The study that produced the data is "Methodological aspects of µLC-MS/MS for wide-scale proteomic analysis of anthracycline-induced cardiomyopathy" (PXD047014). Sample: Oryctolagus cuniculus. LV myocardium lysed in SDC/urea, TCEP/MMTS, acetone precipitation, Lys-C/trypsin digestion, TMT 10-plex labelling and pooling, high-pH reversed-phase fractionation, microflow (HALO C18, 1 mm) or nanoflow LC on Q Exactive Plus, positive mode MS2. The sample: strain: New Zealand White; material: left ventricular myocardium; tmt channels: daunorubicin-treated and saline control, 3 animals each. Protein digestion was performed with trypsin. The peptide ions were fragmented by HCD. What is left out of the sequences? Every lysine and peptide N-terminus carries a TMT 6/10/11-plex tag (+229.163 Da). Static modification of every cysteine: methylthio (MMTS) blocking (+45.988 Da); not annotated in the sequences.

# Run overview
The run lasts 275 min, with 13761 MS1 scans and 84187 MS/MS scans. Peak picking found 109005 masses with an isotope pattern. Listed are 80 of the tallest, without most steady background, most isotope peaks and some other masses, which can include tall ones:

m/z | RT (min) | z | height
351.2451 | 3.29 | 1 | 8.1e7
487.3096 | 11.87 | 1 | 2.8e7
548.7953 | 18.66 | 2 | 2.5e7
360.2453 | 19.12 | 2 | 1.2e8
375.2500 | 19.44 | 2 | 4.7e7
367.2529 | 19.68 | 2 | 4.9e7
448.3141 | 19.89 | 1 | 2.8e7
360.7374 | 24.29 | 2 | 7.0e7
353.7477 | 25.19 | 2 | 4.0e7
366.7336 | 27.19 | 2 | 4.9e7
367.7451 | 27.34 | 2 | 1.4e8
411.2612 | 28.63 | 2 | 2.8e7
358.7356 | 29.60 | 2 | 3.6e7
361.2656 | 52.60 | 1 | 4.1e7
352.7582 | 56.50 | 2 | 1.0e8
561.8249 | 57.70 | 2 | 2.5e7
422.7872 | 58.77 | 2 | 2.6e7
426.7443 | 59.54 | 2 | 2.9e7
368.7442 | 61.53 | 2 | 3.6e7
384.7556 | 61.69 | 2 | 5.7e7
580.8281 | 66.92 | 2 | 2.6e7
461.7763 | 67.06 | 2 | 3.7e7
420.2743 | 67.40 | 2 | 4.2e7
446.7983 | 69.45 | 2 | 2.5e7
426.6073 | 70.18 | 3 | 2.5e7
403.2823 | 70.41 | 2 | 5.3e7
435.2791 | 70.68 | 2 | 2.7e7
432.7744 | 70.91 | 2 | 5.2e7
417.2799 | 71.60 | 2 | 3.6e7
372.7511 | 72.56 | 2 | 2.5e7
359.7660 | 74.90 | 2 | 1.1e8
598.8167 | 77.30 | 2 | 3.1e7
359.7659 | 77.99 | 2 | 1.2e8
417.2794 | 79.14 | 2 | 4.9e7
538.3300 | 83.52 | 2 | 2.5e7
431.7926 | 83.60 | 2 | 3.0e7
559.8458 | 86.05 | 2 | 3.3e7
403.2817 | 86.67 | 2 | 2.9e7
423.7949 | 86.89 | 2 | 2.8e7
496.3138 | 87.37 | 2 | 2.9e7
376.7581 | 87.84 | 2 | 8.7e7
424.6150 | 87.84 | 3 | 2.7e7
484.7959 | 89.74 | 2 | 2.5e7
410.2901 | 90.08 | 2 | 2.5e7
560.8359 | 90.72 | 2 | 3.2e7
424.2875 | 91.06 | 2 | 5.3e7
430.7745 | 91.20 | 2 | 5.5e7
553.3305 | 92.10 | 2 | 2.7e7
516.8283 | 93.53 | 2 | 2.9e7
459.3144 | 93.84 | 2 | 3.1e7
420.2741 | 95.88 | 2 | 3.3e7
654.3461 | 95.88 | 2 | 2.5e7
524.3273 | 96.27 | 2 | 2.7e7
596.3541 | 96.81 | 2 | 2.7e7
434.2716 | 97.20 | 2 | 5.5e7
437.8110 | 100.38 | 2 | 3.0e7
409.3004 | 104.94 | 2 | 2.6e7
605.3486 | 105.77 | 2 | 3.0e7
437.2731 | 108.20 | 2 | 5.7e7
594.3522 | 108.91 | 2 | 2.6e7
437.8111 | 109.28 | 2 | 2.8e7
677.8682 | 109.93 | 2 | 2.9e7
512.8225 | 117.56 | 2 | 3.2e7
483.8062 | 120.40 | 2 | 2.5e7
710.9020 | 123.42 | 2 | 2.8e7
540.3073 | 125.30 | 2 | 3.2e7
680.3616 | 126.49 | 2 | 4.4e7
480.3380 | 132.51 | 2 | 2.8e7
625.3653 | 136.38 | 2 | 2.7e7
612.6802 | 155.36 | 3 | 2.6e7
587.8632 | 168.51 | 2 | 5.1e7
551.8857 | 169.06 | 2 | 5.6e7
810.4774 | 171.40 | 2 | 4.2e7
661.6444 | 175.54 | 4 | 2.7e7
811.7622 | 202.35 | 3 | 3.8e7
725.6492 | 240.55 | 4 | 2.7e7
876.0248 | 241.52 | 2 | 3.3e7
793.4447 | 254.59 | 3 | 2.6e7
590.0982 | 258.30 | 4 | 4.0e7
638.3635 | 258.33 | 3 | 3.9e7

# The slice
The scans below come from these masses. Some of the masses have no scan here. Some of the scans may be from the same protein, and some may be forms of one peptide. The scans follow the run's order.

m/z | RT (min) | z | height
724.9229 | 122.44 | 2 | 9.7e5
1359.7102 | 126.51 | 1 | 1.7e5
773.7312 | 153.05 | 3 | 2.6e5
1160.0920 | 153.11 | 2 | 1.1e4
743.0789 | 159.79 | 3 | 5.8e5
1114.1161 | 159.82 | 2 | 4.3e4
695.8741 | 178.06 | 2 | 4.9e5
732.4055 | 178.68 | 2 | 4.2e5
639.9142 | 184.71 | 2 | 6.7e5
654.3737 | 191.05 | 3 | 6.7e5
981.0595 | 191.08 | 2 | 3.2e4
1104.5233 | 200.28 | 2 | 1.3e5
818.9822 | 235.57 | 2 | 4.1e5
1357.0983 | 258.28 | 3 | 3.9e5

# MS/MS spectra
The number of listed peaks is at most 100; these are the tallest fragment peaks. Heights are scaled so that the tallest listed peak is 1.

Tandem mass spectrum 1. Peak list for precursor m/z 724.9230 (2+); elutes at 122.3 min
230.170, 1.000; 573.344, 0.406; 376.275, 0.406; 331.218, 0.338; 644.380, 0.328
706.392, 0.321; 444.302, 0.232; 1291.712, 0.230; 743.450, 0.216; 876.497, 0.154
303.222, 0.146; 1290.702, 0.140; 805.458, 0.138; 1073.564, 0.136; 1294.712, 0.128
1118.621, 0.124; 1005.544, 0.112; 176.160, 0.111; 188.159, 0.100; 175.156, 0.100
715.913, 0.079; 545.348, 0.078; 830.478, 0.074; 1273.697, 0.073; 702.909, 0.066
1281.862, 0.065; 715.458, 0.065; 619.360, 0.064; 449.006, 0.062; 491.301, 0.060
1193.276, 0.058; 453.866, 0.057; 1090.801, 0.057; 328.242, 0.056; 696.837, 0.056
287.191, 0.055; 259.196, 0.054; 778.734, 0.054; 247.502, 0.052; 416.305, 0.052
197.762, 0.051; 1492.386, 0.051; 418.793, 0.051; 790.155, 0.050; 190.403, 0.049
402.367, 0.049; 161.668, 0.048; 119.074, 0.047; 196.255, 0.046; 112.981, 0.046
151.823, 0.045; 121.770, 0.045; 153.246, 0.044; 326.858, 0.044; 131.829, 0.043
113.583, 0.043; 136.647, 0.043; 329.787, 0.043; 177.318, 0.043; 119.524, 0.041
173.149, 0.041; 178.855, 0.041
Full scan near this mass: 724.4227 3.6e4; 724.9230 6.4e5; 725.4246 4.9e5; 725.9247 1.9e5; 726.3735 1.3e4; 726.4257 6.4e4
Sequences that fit:
#1 TLEAVSQDK [confident]
From: Medium-chain acyl-CoA ligase ACSF2, mitochondrial (ACSF2, G1SI37)
What each peak is: 230.170 intact tag, 303.222 a1, 331.218 b1, 376.275 y1, 416.305 a2, 444.302 b2, 491.301 y2, 545.348 a3, 573.344 b3, 619.360 y3, 644.380 b4, 706.392 y4, 715.458 a5, 715.913 precursor-H2O^2+, 743.450 b5, 805.458 y5, 830.478 b6, 876.497 y6, 1005.544 y7, 1073.564 b8, 1118.621 y8

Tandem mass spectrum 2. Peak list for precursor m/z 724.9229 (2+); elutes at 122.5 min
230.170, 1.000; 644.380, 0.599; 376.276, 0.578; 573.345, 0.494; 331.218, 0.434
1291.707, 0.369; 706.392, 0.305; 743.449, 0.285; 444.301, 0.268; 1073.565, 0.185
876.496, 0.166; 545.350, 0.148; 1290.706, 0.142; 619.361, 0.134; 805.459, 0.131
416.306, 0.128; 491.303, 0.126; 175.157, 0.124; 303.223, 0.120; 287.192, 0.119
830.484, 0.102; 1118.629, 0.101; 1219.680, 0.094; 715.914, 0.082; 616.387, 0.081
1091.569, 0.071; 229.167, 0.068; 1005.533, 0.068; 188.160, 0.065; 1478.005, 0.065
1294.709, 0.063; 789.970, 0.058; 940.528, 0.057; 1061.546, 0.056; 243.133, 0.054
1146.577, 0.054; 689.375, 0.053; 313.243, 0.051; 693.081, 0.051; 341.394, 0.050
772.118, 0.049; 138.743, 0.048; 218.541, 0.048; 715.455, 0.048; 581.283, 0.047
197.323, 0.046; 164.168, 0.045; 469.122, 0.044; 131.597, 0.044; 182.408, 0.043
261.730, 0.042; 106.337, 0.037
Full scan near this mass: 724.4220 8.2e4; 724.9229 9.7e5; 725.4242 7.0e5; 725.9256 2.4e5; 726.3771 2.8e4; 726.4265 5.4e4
Same precursor as scan 1 and at about the same time. Shared peaks include scan 1's y1, y2, y3, y4, y5, y6, y7 and y8.
Sequences that fit:
#1 TLEAVSQDK [confident]
From: Medium-chain acyl-CoA ligase ACSF2, mitochondrial (ACSF2, G1SI37)
What each peak is: 230.170 intact tag, 243.133 internal-LE, 303.223 a1, 331.218 b1, 376.276 y1, 416.306 a2, 444.301 b2, 491.303 y2, 545.350 a3, 573.345 b3, 616.387 a4, 619.361 y3, 644.380 b4, 706.392 y4, 715.455 a5, 715.914 precursor-H2O^2+, 743.449 b5, 805.459 y5, 830.484 b6, 876.496 y6, 940.528 b7-H2O, 1005.533 y7, 1073.565 b8, 1118.629 y8

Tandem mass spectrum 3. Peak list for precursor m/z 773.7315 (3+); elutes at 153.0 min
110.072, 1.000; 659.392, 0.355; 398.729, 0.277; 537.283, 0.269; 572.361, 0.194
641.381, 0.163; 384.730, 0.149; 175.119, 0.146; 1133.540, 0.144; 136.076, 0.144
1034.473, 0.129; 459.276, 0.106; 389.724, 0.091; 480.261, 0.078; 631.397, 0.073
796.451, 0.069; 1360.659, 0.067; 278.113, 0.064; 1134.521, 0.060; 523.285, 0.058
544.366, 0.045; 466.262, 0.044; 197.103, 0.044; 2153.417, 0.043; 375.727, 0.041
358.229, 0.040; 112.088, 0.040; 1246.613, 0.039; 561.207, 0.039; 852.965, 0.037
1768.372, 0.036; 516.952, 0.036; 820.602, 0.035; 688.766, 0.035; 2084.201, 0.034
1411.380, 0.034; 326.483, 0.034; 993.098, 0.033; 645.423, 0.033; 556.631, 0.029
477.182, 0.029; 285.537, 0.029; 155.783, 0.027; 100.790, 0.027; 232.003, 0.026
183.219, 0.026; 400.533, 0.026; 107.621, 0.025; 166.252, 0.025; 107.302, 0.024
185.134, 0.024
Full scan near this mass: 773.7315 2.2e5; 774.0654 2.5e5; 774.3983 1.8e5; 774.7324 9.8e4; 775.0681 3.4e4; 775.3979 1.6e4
Sequences that fit:
#1 GATLSHYNIVNNSNMIGER [confident]
From: Medium-chain acyl-CoA ligase ACSF2, mitochondrial (ACSF2, G1SI37)
What each peak is: 110.072 imm H, 112.088 imm R-NH3, 136.076 imm Y, 175.119 y1, 278.113 internal-YN, 358.229 b2, 389.724 b6-H2O^2+, 398.729 b6^2+, 459.276 b3, 480.261 b7^2+, 537.283 b8^2+, 544.366 a4, 572.361 b4, 631.397 a5, 641.381 b5-H2O, 659.392 b5, 796.451 b6, 1034.473 y9, 1133.540 y10, 1246.613 y11, 1360.659 y12

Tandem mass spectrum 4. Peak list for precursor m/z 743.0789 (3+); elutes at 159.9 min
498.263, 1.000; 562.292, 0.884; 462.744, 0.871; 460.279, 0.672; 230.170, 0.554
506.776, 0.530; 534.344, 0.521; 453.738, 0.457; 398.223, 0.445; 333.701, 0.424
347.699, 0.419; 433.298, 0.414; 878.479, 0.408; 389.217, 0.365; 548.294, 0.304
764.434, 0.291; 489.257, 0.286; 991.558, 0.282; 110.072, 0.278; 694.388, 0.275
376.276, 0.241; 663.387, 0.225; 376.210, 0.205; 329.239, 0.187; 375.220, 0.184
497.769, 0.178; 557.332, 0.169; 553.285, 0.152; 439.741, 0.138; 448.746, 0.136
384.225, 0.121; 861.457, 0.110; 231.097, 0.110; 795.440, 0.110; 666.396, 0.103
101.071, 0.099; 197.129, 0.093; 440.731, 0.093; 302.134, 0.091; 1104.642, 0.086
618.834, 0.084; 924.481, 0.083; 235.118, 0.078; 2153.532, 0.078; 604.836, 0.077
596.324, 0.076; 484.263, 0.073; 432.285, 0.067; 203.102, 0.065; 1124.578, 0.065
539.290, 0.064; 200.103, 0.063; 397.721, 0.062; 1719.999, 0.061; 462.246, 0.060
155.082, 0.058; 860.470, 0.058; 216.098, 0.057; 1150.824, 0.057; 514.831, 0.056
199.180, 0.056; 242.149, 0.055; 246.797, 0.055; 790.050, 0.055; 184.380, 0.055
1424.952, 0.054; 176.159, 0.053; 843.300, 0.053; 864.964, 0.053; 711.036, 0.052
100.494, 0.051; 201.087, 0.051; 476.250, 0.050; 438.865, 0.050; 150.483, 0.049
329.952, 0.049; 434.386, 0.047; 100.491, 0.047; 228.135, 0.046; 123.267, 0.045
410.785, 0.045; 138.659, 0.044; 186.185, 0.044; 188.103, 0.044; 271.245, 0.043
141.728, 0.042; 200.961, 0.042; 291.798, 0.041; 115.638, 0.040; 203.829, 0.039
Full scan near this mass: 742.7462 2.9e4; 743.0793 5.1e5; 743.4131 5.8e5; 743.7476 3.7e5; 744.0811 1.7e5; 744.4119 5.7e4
Sequences that fit:
#1 VMPHTEAQILNTETGK [confident]
From: Medium-chain acyl-CoA ligase ACSF2, mitochondrial (ACSF2, G1SI37)
What each peak is: 101.071 imm Q, 110.072 imm H, 188.103 internal-NT-CO, 200.103 internal-AQ, 201.087 internal-EA, 203.102 internal-TE-CO, 216.098 internal-NT, 228.135 internal-LN, 230.170 intact tag, 231.097 internal-TE, 235.118 internal-PH, 242.149 internal-QI, 302.134 internal-TEA, 329.239 b1, 347.699 b4^2+, 376.276 y1, 389.217 b5-H2O^2+, 398.223 b5^2+, 432.285 a2, 433.298 y2, 439.741 y6^2+, 453.738 b6-H2O^2+, 460.279 b2, 462.744 b6^2+, 489.257 b7-H2O^2+, 498.263 b7^2+, 534.344 y3, 553.285 b8-H2O^2+, 557.332 b3, 562.292 b8^2+, 618.834 b9^2+, 663.387 y4, 666.396 a4, 694.388 b4, 764.434 y5, 795.440 b5, 860.470 y6-H2O, 861.457 y6-NH3, 878.479 y6, 924.481 b6, 991.558 y7, 1104.642 y8

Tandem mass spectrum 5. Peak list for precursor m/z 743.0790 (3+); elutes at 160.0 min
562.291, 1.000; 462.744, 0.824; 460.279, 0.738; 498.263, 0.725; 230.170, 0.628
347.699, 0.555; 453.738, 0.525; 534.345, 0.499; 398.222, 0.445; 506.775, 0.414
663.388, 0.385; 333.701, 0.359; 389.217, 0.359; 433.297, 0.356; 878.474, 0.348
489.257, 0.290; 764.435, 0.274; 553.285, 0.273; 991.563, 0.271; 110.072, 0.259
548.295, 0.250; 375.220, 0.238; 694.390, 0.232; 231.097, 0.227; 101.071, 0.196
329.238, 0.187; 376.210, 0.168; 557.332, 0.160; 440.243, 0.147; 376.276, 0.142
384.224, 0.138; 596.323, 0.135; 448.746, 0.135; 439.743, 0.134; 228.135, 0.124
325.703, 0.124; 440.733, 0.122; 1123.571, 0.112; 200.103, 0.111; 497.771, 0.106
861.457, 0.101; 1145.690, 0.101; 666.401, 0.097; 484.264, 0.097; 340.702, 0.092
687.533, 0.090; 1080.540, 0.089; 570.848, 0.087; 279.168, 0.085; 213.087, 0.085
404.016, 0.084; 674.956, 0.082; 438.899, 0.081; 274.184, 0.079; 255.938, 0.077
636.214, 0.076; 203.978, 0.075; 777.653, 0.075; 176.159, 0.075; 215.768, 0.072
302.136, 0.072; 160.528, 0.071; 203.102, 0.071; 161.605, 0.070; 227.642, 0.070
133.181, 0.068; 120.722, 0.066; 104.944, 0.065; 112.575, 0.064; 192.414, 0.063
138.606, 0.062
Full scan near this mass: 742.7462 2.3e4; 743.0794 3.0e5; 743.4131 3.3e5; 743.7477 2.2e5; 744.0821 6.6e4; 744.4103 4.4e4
The same precursor as scan 4 and at about the same time. Recurring here: scan 4's y1, y2, y3, y4, y5, y6, y6^2+ and y7.
Sequences that fit:
#1 VMPHTEAQILNTETGK [confident]
From: Medium-chain acyl-CoA ligase ACSF2, mitochondrial (ACSF2, G1SI37)
What each peak is: 101.071 imm Q, 110.072 imm H, 200.103 internal-AQ, 203.102 internal-TE-CO, 213.087 internal-TE-H2O, 228.135 internal-LN, 230.170 intact tag, 231.097 internal-TE, 302.136 internal-TEA, 329.238 b1, 347.699 b4^2+, 376.276 y1, 389.217 b5-H2O^2+, 398.222 b5^2+, 433.297 y2, 439.743 y6^2+, 440.243 y6^2+ 13C, 453.738 b6-H2O^2+, 460.279 b2, 462.744 b6^2+, 489.257 b7-H2O^2+, 498.263 b7^2+, 534.345 y3, 553.285 b8-H2O^2+, 557.332 b3, 562.291 b8^2+, 663.388 y4, 694.390 b4, 764.435 y5, 861.457 y6-NH3, 878.474 y6, 991.563 y7, 1123.571 b8

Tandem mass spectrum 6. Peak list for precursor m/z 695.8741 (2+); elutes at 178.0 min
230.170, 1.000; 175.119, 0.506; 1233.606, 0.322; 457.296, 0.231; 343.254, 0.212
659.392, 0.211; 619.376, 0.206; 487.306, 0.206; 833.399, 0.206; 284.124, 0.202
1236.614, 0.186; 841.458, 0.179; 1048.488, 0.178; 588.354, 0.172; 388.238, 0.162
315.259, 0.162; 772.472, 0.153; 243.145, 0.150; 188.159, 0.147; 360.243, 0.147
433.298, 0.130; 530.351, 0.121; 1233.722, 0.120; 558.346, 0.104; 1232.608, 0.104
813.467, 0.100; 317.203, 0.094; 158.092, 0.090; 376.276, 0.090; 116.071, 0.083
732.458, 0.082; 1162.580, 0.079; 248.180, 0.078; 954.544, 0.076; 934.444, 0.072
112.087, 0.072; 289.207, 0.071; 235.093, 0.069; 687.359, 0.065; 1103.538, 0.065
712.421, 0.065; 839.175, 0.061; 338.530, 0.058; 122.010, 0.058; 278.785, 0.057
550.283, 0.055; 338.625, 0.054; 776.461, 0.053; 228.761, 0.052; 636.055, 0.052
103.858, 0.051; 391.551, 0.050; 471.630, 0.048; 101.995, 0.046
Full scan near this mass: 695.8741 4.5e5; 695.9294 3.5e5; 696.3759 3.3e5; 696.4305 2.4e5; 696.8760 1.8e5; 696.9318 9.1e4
Sequences that fit:
#1 LNTPGELCIR [confident]
From: Medium-chain acyl-CoA ligase ACSF2, mitochondrial (ACSF2, G1SI37)
What each peak is: 112.087 imm R-NH3, 158.092 y1-NH3, 175.119 y1, 230.170 intact tag, 284.124 internal-PGE, 315.259 a1, 343.254 b1, 457.296 b2, 530.351 a3, 550.283 y4, 558.346 b3, 687.359 precursor-NH3^2+, 712.421 b5, 813.467 a6, 833.399 y7, 841.458 b6, 934.444 y8, 954.544 b7, 1048.488 y9, 1103.538 b8

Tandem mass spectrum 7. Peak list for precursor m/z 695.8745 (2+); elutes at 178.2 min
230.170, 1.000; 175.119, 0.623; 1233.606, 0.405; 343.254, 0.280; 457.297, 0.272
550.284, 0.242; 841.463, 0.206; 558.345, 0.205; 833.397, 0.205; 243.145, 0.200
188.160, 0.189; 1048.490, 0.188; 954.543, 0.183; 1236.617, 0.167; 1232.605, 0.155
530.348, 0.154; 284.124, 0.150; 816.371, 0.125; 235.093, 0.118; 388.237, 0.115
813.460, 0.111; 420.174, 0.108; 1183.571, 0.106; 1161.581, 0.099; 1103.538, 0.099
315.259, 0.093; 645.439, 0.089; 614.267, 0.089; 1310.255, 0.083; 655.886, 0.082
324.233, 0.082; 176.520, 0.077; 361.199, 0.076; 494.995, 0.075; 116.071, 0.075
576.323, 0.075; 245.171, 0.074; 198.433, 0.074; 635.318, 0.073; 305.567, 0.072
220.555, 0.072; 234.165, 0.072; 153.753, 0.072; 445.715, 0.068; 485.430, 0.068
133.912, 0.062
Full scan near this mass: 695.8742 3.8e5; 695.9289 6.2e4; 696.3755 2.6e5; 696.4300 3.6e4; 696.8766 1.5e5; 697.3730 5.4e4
The same precursor as scan 6 and at about the same time. The peaks in common include that scan's b3, b6, b7, b8, y1, y4, y7 and y9.
Sequences that fit:
#1 LNTPGELCIR [confident]
From: Medium-chain acyl-CoA ligase ACSF2, mitochondrial (ACSF2, G1SI37)
What each peak is: 175.119 y1, 230.170 intact tag, 284.124 internal-PGE, 315.259 a1, 343.254 b1, 420.174 y3-NH3, 457.297 b2, 530.348 a3, 550.284 y4, 558.345 b3, 816.371 y7-NH3, 833.397 y7, 841.463 b6, 954.543 b7, 1048.490 y9, 1103.538 b8

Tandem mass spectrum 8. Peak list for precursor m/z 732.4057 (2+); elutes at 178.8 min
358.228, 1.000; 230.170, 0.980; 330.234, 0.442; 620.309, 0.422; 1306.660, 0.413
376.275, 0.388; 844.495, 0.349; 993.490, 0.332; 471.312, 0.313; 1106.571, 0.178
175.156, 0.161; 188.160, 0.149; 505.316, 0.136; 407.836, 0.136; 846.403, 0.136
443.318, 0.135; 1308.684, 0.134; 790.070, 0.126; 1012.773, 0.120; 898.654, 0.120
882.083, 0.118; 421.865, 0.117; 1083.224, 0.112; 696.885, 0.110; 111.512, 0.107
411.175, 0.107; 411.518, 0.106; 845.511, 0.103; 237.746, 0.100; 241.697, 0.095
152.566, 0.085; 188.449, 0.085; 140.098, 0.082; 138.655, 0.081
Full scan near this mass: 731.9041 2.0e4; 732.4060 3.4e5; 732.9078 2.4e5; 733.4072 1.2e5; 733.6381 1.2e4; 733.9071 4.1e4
Sequences that fit:
#1 QICPELEK [confident]
From: Medium-chain acyl-CoA ligase ACSF2, mitochondrial (ACSF2, G1SI37)
What each peak is: 230.170 intact tag, 330.234 a1, 358.228 b1, 376.275 y1, 443.318 a2, 471.312 b2, 505.316 y2, 620.309 b3, 844.495 y5, 846.403 b5, 993.490 y6, 1106.571 y7

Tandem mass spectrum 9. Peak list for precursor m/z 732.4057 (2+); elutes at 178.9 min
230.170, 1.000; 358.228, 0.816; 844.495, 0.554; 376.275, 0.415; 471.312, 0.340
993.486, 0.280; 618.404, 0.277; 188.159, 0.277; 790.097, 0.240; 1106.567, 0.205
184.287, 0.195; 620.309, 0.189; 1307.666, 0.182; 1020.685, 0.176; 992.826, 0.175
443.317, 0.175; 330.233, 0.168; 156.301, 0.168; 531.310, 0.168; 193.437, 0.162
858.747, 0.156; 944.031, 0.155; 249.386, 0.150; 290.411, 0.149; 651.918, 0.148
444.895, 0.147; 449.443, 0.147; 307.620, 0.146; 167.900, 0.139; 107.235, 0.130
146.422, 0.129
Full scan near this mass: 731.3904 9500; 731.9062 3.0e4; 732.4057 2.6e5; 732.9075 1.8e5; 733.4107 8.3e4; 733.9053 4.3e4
Same precursor as scan 8 and at about the same time. Shared peaks include scan 8's b1, b2, b3, y1, y5, y6 and y7.
Sequences that fit:
#1 QICPELEK [confident]
From: Medium-chain acyl-CoA ligase ACSF2, mitochondrial (ACSF2, G1SI37)
What each peak is: 230.170 intact tag, 330.233 a1, 358.228 b1, 376.275 y1, 443.317 a2, 471.312 b2, 618.404 y3, 620.309 b3, 844.495 y5, 993.486 y6, 1106.567 y7

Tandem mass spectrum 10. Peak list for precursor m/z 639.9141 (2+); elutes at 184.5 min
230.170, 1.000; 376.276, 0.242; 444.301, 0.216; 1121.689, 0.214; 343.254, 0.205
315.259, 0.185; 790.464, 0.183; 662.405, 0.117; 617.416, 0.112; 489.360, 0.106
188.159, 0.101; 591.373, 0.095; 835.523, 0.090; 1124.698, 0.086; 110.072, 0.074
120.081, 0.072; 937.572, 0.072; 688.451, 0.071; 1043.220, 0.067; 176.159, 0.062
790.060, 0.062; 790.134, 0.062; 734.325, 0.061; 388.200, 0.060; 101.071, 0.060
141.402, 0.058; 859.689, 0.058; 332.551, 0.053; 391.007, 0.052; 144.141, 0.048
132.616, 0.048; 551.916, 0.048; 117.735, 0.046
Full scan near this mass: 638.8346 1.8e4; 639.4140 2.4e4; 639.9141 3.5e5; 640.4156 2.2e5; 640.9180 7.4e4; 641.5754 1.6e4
Sequences that fit:
#1 LTFAQLK [confident]
From: Medium-chain acyl-CoA ligase ACSF2, mitochondrial (ACSF2, G1SI37)
What each peak is: 101.071 imm Q, 120.081 imm F, 230.170 intact tag, 315.259 a1, 343.254 b1, 376.276 y1, 444.301 b2, 489.360 y2, 591.373 b3, 617.416 y3, 662.405 b4, 688.451 y4, 790.464 b5, 835.523 y5

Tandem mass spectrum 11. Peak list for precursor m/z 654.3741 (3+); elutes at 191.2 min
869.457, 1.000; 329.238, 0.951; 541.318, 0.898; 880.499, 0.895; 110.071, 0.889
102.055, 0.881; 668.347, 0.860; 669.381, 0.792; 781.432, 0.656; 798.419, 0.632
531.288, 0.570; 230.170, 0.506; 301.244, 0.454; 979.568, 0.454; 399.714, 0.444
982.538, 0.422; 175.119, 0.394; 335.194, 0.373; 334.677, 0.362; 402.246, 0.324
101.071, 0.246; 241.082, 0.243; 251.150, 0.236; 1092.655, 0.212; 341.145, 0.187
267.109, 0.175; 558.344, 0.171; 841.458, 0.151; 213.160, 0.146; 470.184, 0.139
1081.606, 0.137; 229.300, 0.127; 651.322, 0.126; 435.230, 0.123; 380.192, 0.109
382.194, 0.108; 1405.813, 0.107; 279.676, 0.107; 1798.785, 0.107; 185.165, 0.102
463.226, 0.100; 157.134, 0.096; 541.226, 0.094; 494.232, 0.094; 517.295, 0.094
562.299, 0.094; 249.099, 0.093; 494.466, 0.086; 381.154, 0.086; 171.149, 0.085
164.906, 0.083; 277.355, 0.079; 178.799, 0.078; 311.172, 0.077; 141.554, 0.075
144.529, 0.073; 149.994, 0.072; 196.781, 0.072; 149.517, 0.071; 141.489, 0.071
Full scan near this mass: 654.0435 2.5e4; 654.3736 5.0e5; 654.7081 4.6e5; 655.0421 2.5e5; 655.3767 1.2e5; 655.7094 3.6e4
Sequences that fit:
#1 VPDQEALVVLHENIR [confident]
From: Medium-chain acyl-CoA ligase ACSF2, mitochondrial (ACSF2, G1SI37)
What each peak is: 101.071 imm Q, 102.055 imm E, 110.071 imm H, 175.119 y1, 185.165 internal-LV-CO, 213.160 internal-LV, 230.170 intact tag, 249.099 internal-HE-H2O, 251.150 internal-LH, 267.109 internal-HE, 301.244 a1, 329.238 b1, 334.677 y5^2+, 341.145 internal-PDQ, 380.192 internal-LHE, 381.154 internal-HEN, 402.246 y3, 470.184 internal-PDQE, 494.232 internal-LHEN, 531.288 y4, 541.226 internal-PDQEA, 541.318 b3, 651.322 y5-NH3, 668.347 y5, 669.381 b4, 781.432 y6, 798.419 b5, 841.458 a6, 869.457 b6, 880.499 y7, 979.568 y8, 982.538 b7, 1081.606 b8, 1092.655 y9

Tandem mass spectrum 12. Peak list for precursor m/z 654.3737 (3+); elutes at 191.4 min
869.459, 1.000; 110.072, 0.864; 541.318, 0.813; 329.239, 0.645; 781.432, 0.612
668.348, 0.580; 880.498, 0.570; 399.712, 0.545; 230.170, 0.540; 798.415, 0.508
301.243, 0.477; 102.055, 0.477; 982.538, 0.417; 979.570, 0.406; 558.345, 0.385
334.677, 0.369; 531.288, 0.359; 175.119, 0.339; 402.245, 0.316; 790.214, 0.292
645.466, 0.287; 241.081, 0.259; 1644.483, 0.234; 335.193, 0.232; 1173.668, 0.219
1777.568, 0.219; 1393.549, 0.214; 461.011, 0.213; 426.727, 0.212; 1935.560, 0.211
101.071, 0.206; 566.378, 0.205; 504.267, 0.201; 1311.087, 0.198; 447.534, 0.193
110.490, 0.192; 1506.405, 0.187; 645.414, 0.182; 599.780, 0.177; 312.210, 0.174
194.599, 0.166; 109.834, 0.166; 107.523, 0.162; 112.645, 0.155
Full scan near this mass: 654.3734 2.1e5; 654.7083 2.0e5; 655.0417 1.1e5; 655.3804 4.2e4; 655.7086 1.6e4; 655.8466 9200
The same precursor as scan 11 and at about the same time. The peaks in common include that scan's y1, y3, y4, y5, y5^2+, y6, y7 and y8.
Sequences that fit:
#1 VPDQEALVVLHENIR [confident]
From: Medium-chain acyl-CoA ligase ACSF2, mitochondrial (ACSF2, G1SI37)
What each peak is: 101.071 imm Q, 102.055 imm E, 110.072 imm H, 175.119 y1, 230.170 intact tag, 301.243 a1, 329.239 b1, 334.677 y5^2+, 402.245 y3, 531.288 y4, 541.318 b3, 668.348 y5, 781.432 y6, 798.415 b5, 869.459 b6, 880.498 y7, 979.570 y8, 982.538 b7

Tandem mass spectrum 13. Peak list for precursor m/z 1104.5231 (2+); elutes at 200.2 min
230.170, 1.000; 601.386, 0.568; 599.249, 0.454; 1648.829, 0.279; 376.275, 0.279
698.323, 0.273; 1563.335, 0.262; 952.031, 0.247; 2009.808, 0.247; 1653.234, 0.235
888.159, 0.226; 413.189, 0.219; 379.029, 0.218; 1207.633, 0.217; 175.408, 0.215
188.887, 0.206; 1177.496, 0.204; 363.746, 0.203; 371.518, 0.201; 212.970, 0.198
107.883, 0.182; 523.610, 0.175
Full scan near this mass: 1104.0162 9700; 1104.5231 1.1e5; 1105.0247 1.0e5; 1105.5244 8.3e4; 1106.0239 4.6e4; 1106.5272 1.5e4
Sequences that fit:
#1 GYCVMQGYWDEPQK [fairly confident]
From: Medium-chain acyl-CoA ligase ACSF2, mitochondrial (ACSF2, G1SI37)
What each peak is: 230.170 intact tag, 376.275 y1, 599.249 b3, 601.386 y3, 698.323 b4, 1177.496 b8

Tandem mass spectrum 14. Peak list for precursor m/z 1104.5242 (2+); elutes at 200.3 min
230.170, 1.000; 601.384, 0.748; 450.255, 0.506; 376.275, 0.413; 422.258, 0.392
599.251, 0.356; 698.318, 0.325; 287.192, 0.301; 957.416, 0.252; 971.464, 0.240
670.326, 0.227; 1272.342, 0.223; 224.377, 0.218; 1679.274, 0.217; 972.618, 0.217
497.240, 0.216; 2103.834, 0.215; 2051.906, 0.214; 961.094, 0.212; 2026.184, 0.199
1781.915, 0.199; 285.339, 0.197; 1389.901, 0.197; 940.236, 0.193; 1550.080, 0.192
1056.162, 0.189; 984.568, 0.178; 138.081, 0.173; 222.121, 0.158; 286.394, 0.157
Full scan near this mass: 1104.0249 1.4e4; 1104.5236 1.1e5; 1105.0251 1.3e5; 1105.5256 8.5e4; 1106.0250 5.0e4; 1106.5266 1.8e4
Same precursor as scan 13 and at about the same time. Shared peaks include scan 13's b3, b4, y1 and y3.
Sequences that fit:
#1 GYCVMQGYWDEPQK [confident]
From: Medium-chain acyl-CoA ligase ACSF2, mitochondrial (ACSF2, G1SI37)
What each peak is: 230.170 intact tag, 287.192 b1, 376.275 y1, 422.258 a2, 450.255 b2, 599.251 b3, 601.384 y3, 670.326 a4, 698.318 b4, 957.416 b6

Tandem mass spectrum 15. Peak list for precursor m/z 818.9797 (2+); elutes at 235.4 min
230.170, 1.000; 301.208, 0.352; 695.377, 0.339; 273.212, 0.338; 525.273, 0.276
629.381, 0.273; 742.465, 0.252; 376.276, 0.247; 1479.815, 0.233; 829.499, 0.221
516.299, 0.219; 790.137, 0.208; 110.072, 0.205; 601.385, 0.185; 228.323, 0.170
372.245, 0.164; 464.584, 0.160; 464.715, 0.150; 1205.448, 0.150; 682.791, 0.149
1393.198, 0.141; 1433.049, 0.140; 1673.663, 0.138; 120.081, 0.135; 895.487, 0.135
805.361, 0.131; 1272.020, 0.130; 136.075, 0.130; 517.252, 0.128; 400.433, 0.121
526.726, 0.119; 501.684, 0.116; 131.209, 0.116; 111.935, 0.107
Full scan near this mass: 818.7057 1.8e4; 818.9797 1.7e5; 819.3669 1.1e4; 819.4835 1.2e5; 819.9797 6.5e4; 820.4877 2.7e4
Sequences that fit:
#1 AASGLLSIGLCK [confident]
From: Medium-chain acyl-CoA ligase ACSF2, mitochondrial (ACSF2, G1SI37)
What each peak is: 230.170 intact tag, 273.212 a1, 301.208 b1, 372.245 b2, 376.276 y1, 516.299 b4, 525.273 y2, 601.385 a5, 629.381 b5, 695.377 y4, 742.465 b6, 829.499 b7, 895.487 y6

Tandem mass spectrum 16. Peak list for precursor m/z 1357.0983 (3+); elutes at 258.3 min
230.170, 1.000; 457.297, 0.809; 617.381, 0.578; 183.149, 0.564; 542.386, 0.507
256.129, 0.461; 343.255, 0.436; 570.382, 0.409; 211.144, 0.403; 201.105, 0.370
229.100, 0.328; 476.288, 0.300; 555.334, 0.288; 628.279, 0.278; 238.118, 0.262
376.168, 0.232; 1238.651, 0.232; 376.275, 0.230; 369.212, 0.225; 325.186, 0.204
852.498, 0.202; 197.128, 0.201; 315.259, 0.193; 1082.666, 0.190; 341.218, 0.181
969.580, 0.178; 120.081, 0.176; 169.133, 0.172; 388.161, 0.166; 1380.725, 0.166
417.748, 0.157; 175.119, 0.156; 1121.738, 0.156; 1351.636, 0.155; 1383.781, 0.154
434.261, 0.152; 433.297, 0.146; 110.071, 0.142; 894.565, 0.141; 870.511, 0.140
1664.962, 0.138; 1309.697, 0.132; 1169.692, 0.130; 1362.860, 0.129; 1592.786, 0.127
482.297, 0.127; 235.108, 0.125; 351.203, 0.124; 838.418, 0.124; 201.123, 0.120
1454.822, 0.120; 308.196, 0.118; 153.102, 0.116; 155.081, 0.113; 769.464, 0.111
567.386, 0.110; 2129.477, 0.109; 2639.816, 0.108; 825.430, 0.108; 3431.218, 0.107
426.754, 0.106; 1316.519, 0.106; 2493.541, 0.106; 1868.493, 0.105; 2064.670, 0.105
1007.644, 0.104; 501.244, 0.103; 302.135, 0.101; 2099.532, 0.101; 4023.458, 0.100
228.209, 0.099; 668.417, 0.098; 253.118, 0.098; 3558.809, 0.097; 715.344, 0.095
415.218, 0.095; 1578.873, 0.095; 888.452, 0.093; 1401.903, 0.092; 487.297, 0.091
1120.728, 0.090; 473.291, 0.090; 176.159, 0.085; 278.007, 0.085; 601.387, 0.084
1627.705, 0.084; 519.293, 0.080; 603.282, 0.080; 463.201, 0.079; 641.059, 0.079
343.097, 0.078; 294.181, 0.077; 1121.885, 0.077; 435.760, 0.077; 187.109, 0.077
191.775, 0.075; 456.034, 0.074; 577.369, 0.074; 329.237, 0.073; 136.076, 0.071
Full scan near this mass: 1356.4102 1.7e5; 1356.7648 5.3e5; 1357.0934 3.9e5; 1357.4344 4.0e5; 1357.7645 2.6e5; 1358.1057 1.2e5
Sequences that fit:
#1 LPDLTTVISVDAPLPGTLLLDDVVAAGSTQQHLAQLR as its M+2 isotope [fairly confident]
From: Medium-chain acyl-CoA ligase ACSF2, mitochondrial (ACSF2, G1SI37)
What each peak is: 110.071 imm H, 175.119 y1, 230.170 intact tag, 315.259 a1, 343.255 b1, 487.297 y4, 555.334 b3, 668.417 b4, 769.464 b5, 852.498 b6-H2O, 870.511 b6, 969.580 b7, 1082.666 b8, 1169.692 b9, 1238.651 y11, 1309.697 y12, 1380.725 y13, 1383.781 b11, 1454.822 b12, 1578.873 y15, 1664.962 b14

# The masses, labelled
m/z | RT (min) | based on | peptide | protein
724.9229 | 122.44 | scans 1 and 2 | TLEAVSQDK | ACSF2
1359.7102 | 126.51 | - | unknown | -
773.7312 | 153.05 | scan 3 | GATLSHYNIVNNSNMIGER | ACSF2
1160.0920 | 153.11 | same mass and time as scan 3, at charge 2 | GATLSHYNIVNNSNMIGER | ACSF2
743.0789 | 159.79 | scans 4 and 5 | VMPHTEAQILNTETGK | ACSF2
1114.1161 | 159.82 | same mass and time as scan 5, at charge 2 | VMPHTEAQILNTETGK | ACSF2
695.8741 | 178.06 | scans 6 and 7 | LNTPGELCIR | ACSF2
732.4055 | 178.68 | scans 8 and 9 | QICPELEK | ACSF2
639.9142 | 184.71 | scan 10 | LTFAQLK | ACSF2
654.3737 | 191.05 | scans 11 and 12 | VPDQEALVVLHENIR | ACSF2
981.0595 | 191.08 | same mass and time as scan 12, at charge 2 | VPDQEALVVLHENIR | ACSF2
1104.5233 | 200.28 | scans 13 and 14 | GYCVMQGYWDEPQK | ACSF2
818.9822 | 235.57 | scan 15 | AASGLLSIGLCK | ACSF2
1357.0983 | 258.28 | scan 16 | LPDLTTVISVDAPLPGTLLLDDVVAAGSTQQHLAQLR as its M+2 isotope | ACSF2

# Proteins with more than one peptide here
- Scans 1, 2, 3, 4, 5, 6, 7, 8, 9, 10, 11, 12, 13, 14, 15 and 16: 10 peptides of Medium-chain acyl-CoA ligase ACSF2, mitochondrial (ACSF2, G1SI37). These scans cover residues 85-106, 112-123, 192-199, 210-246, 272-290, 436-451 and 455-487 of its 615 residues.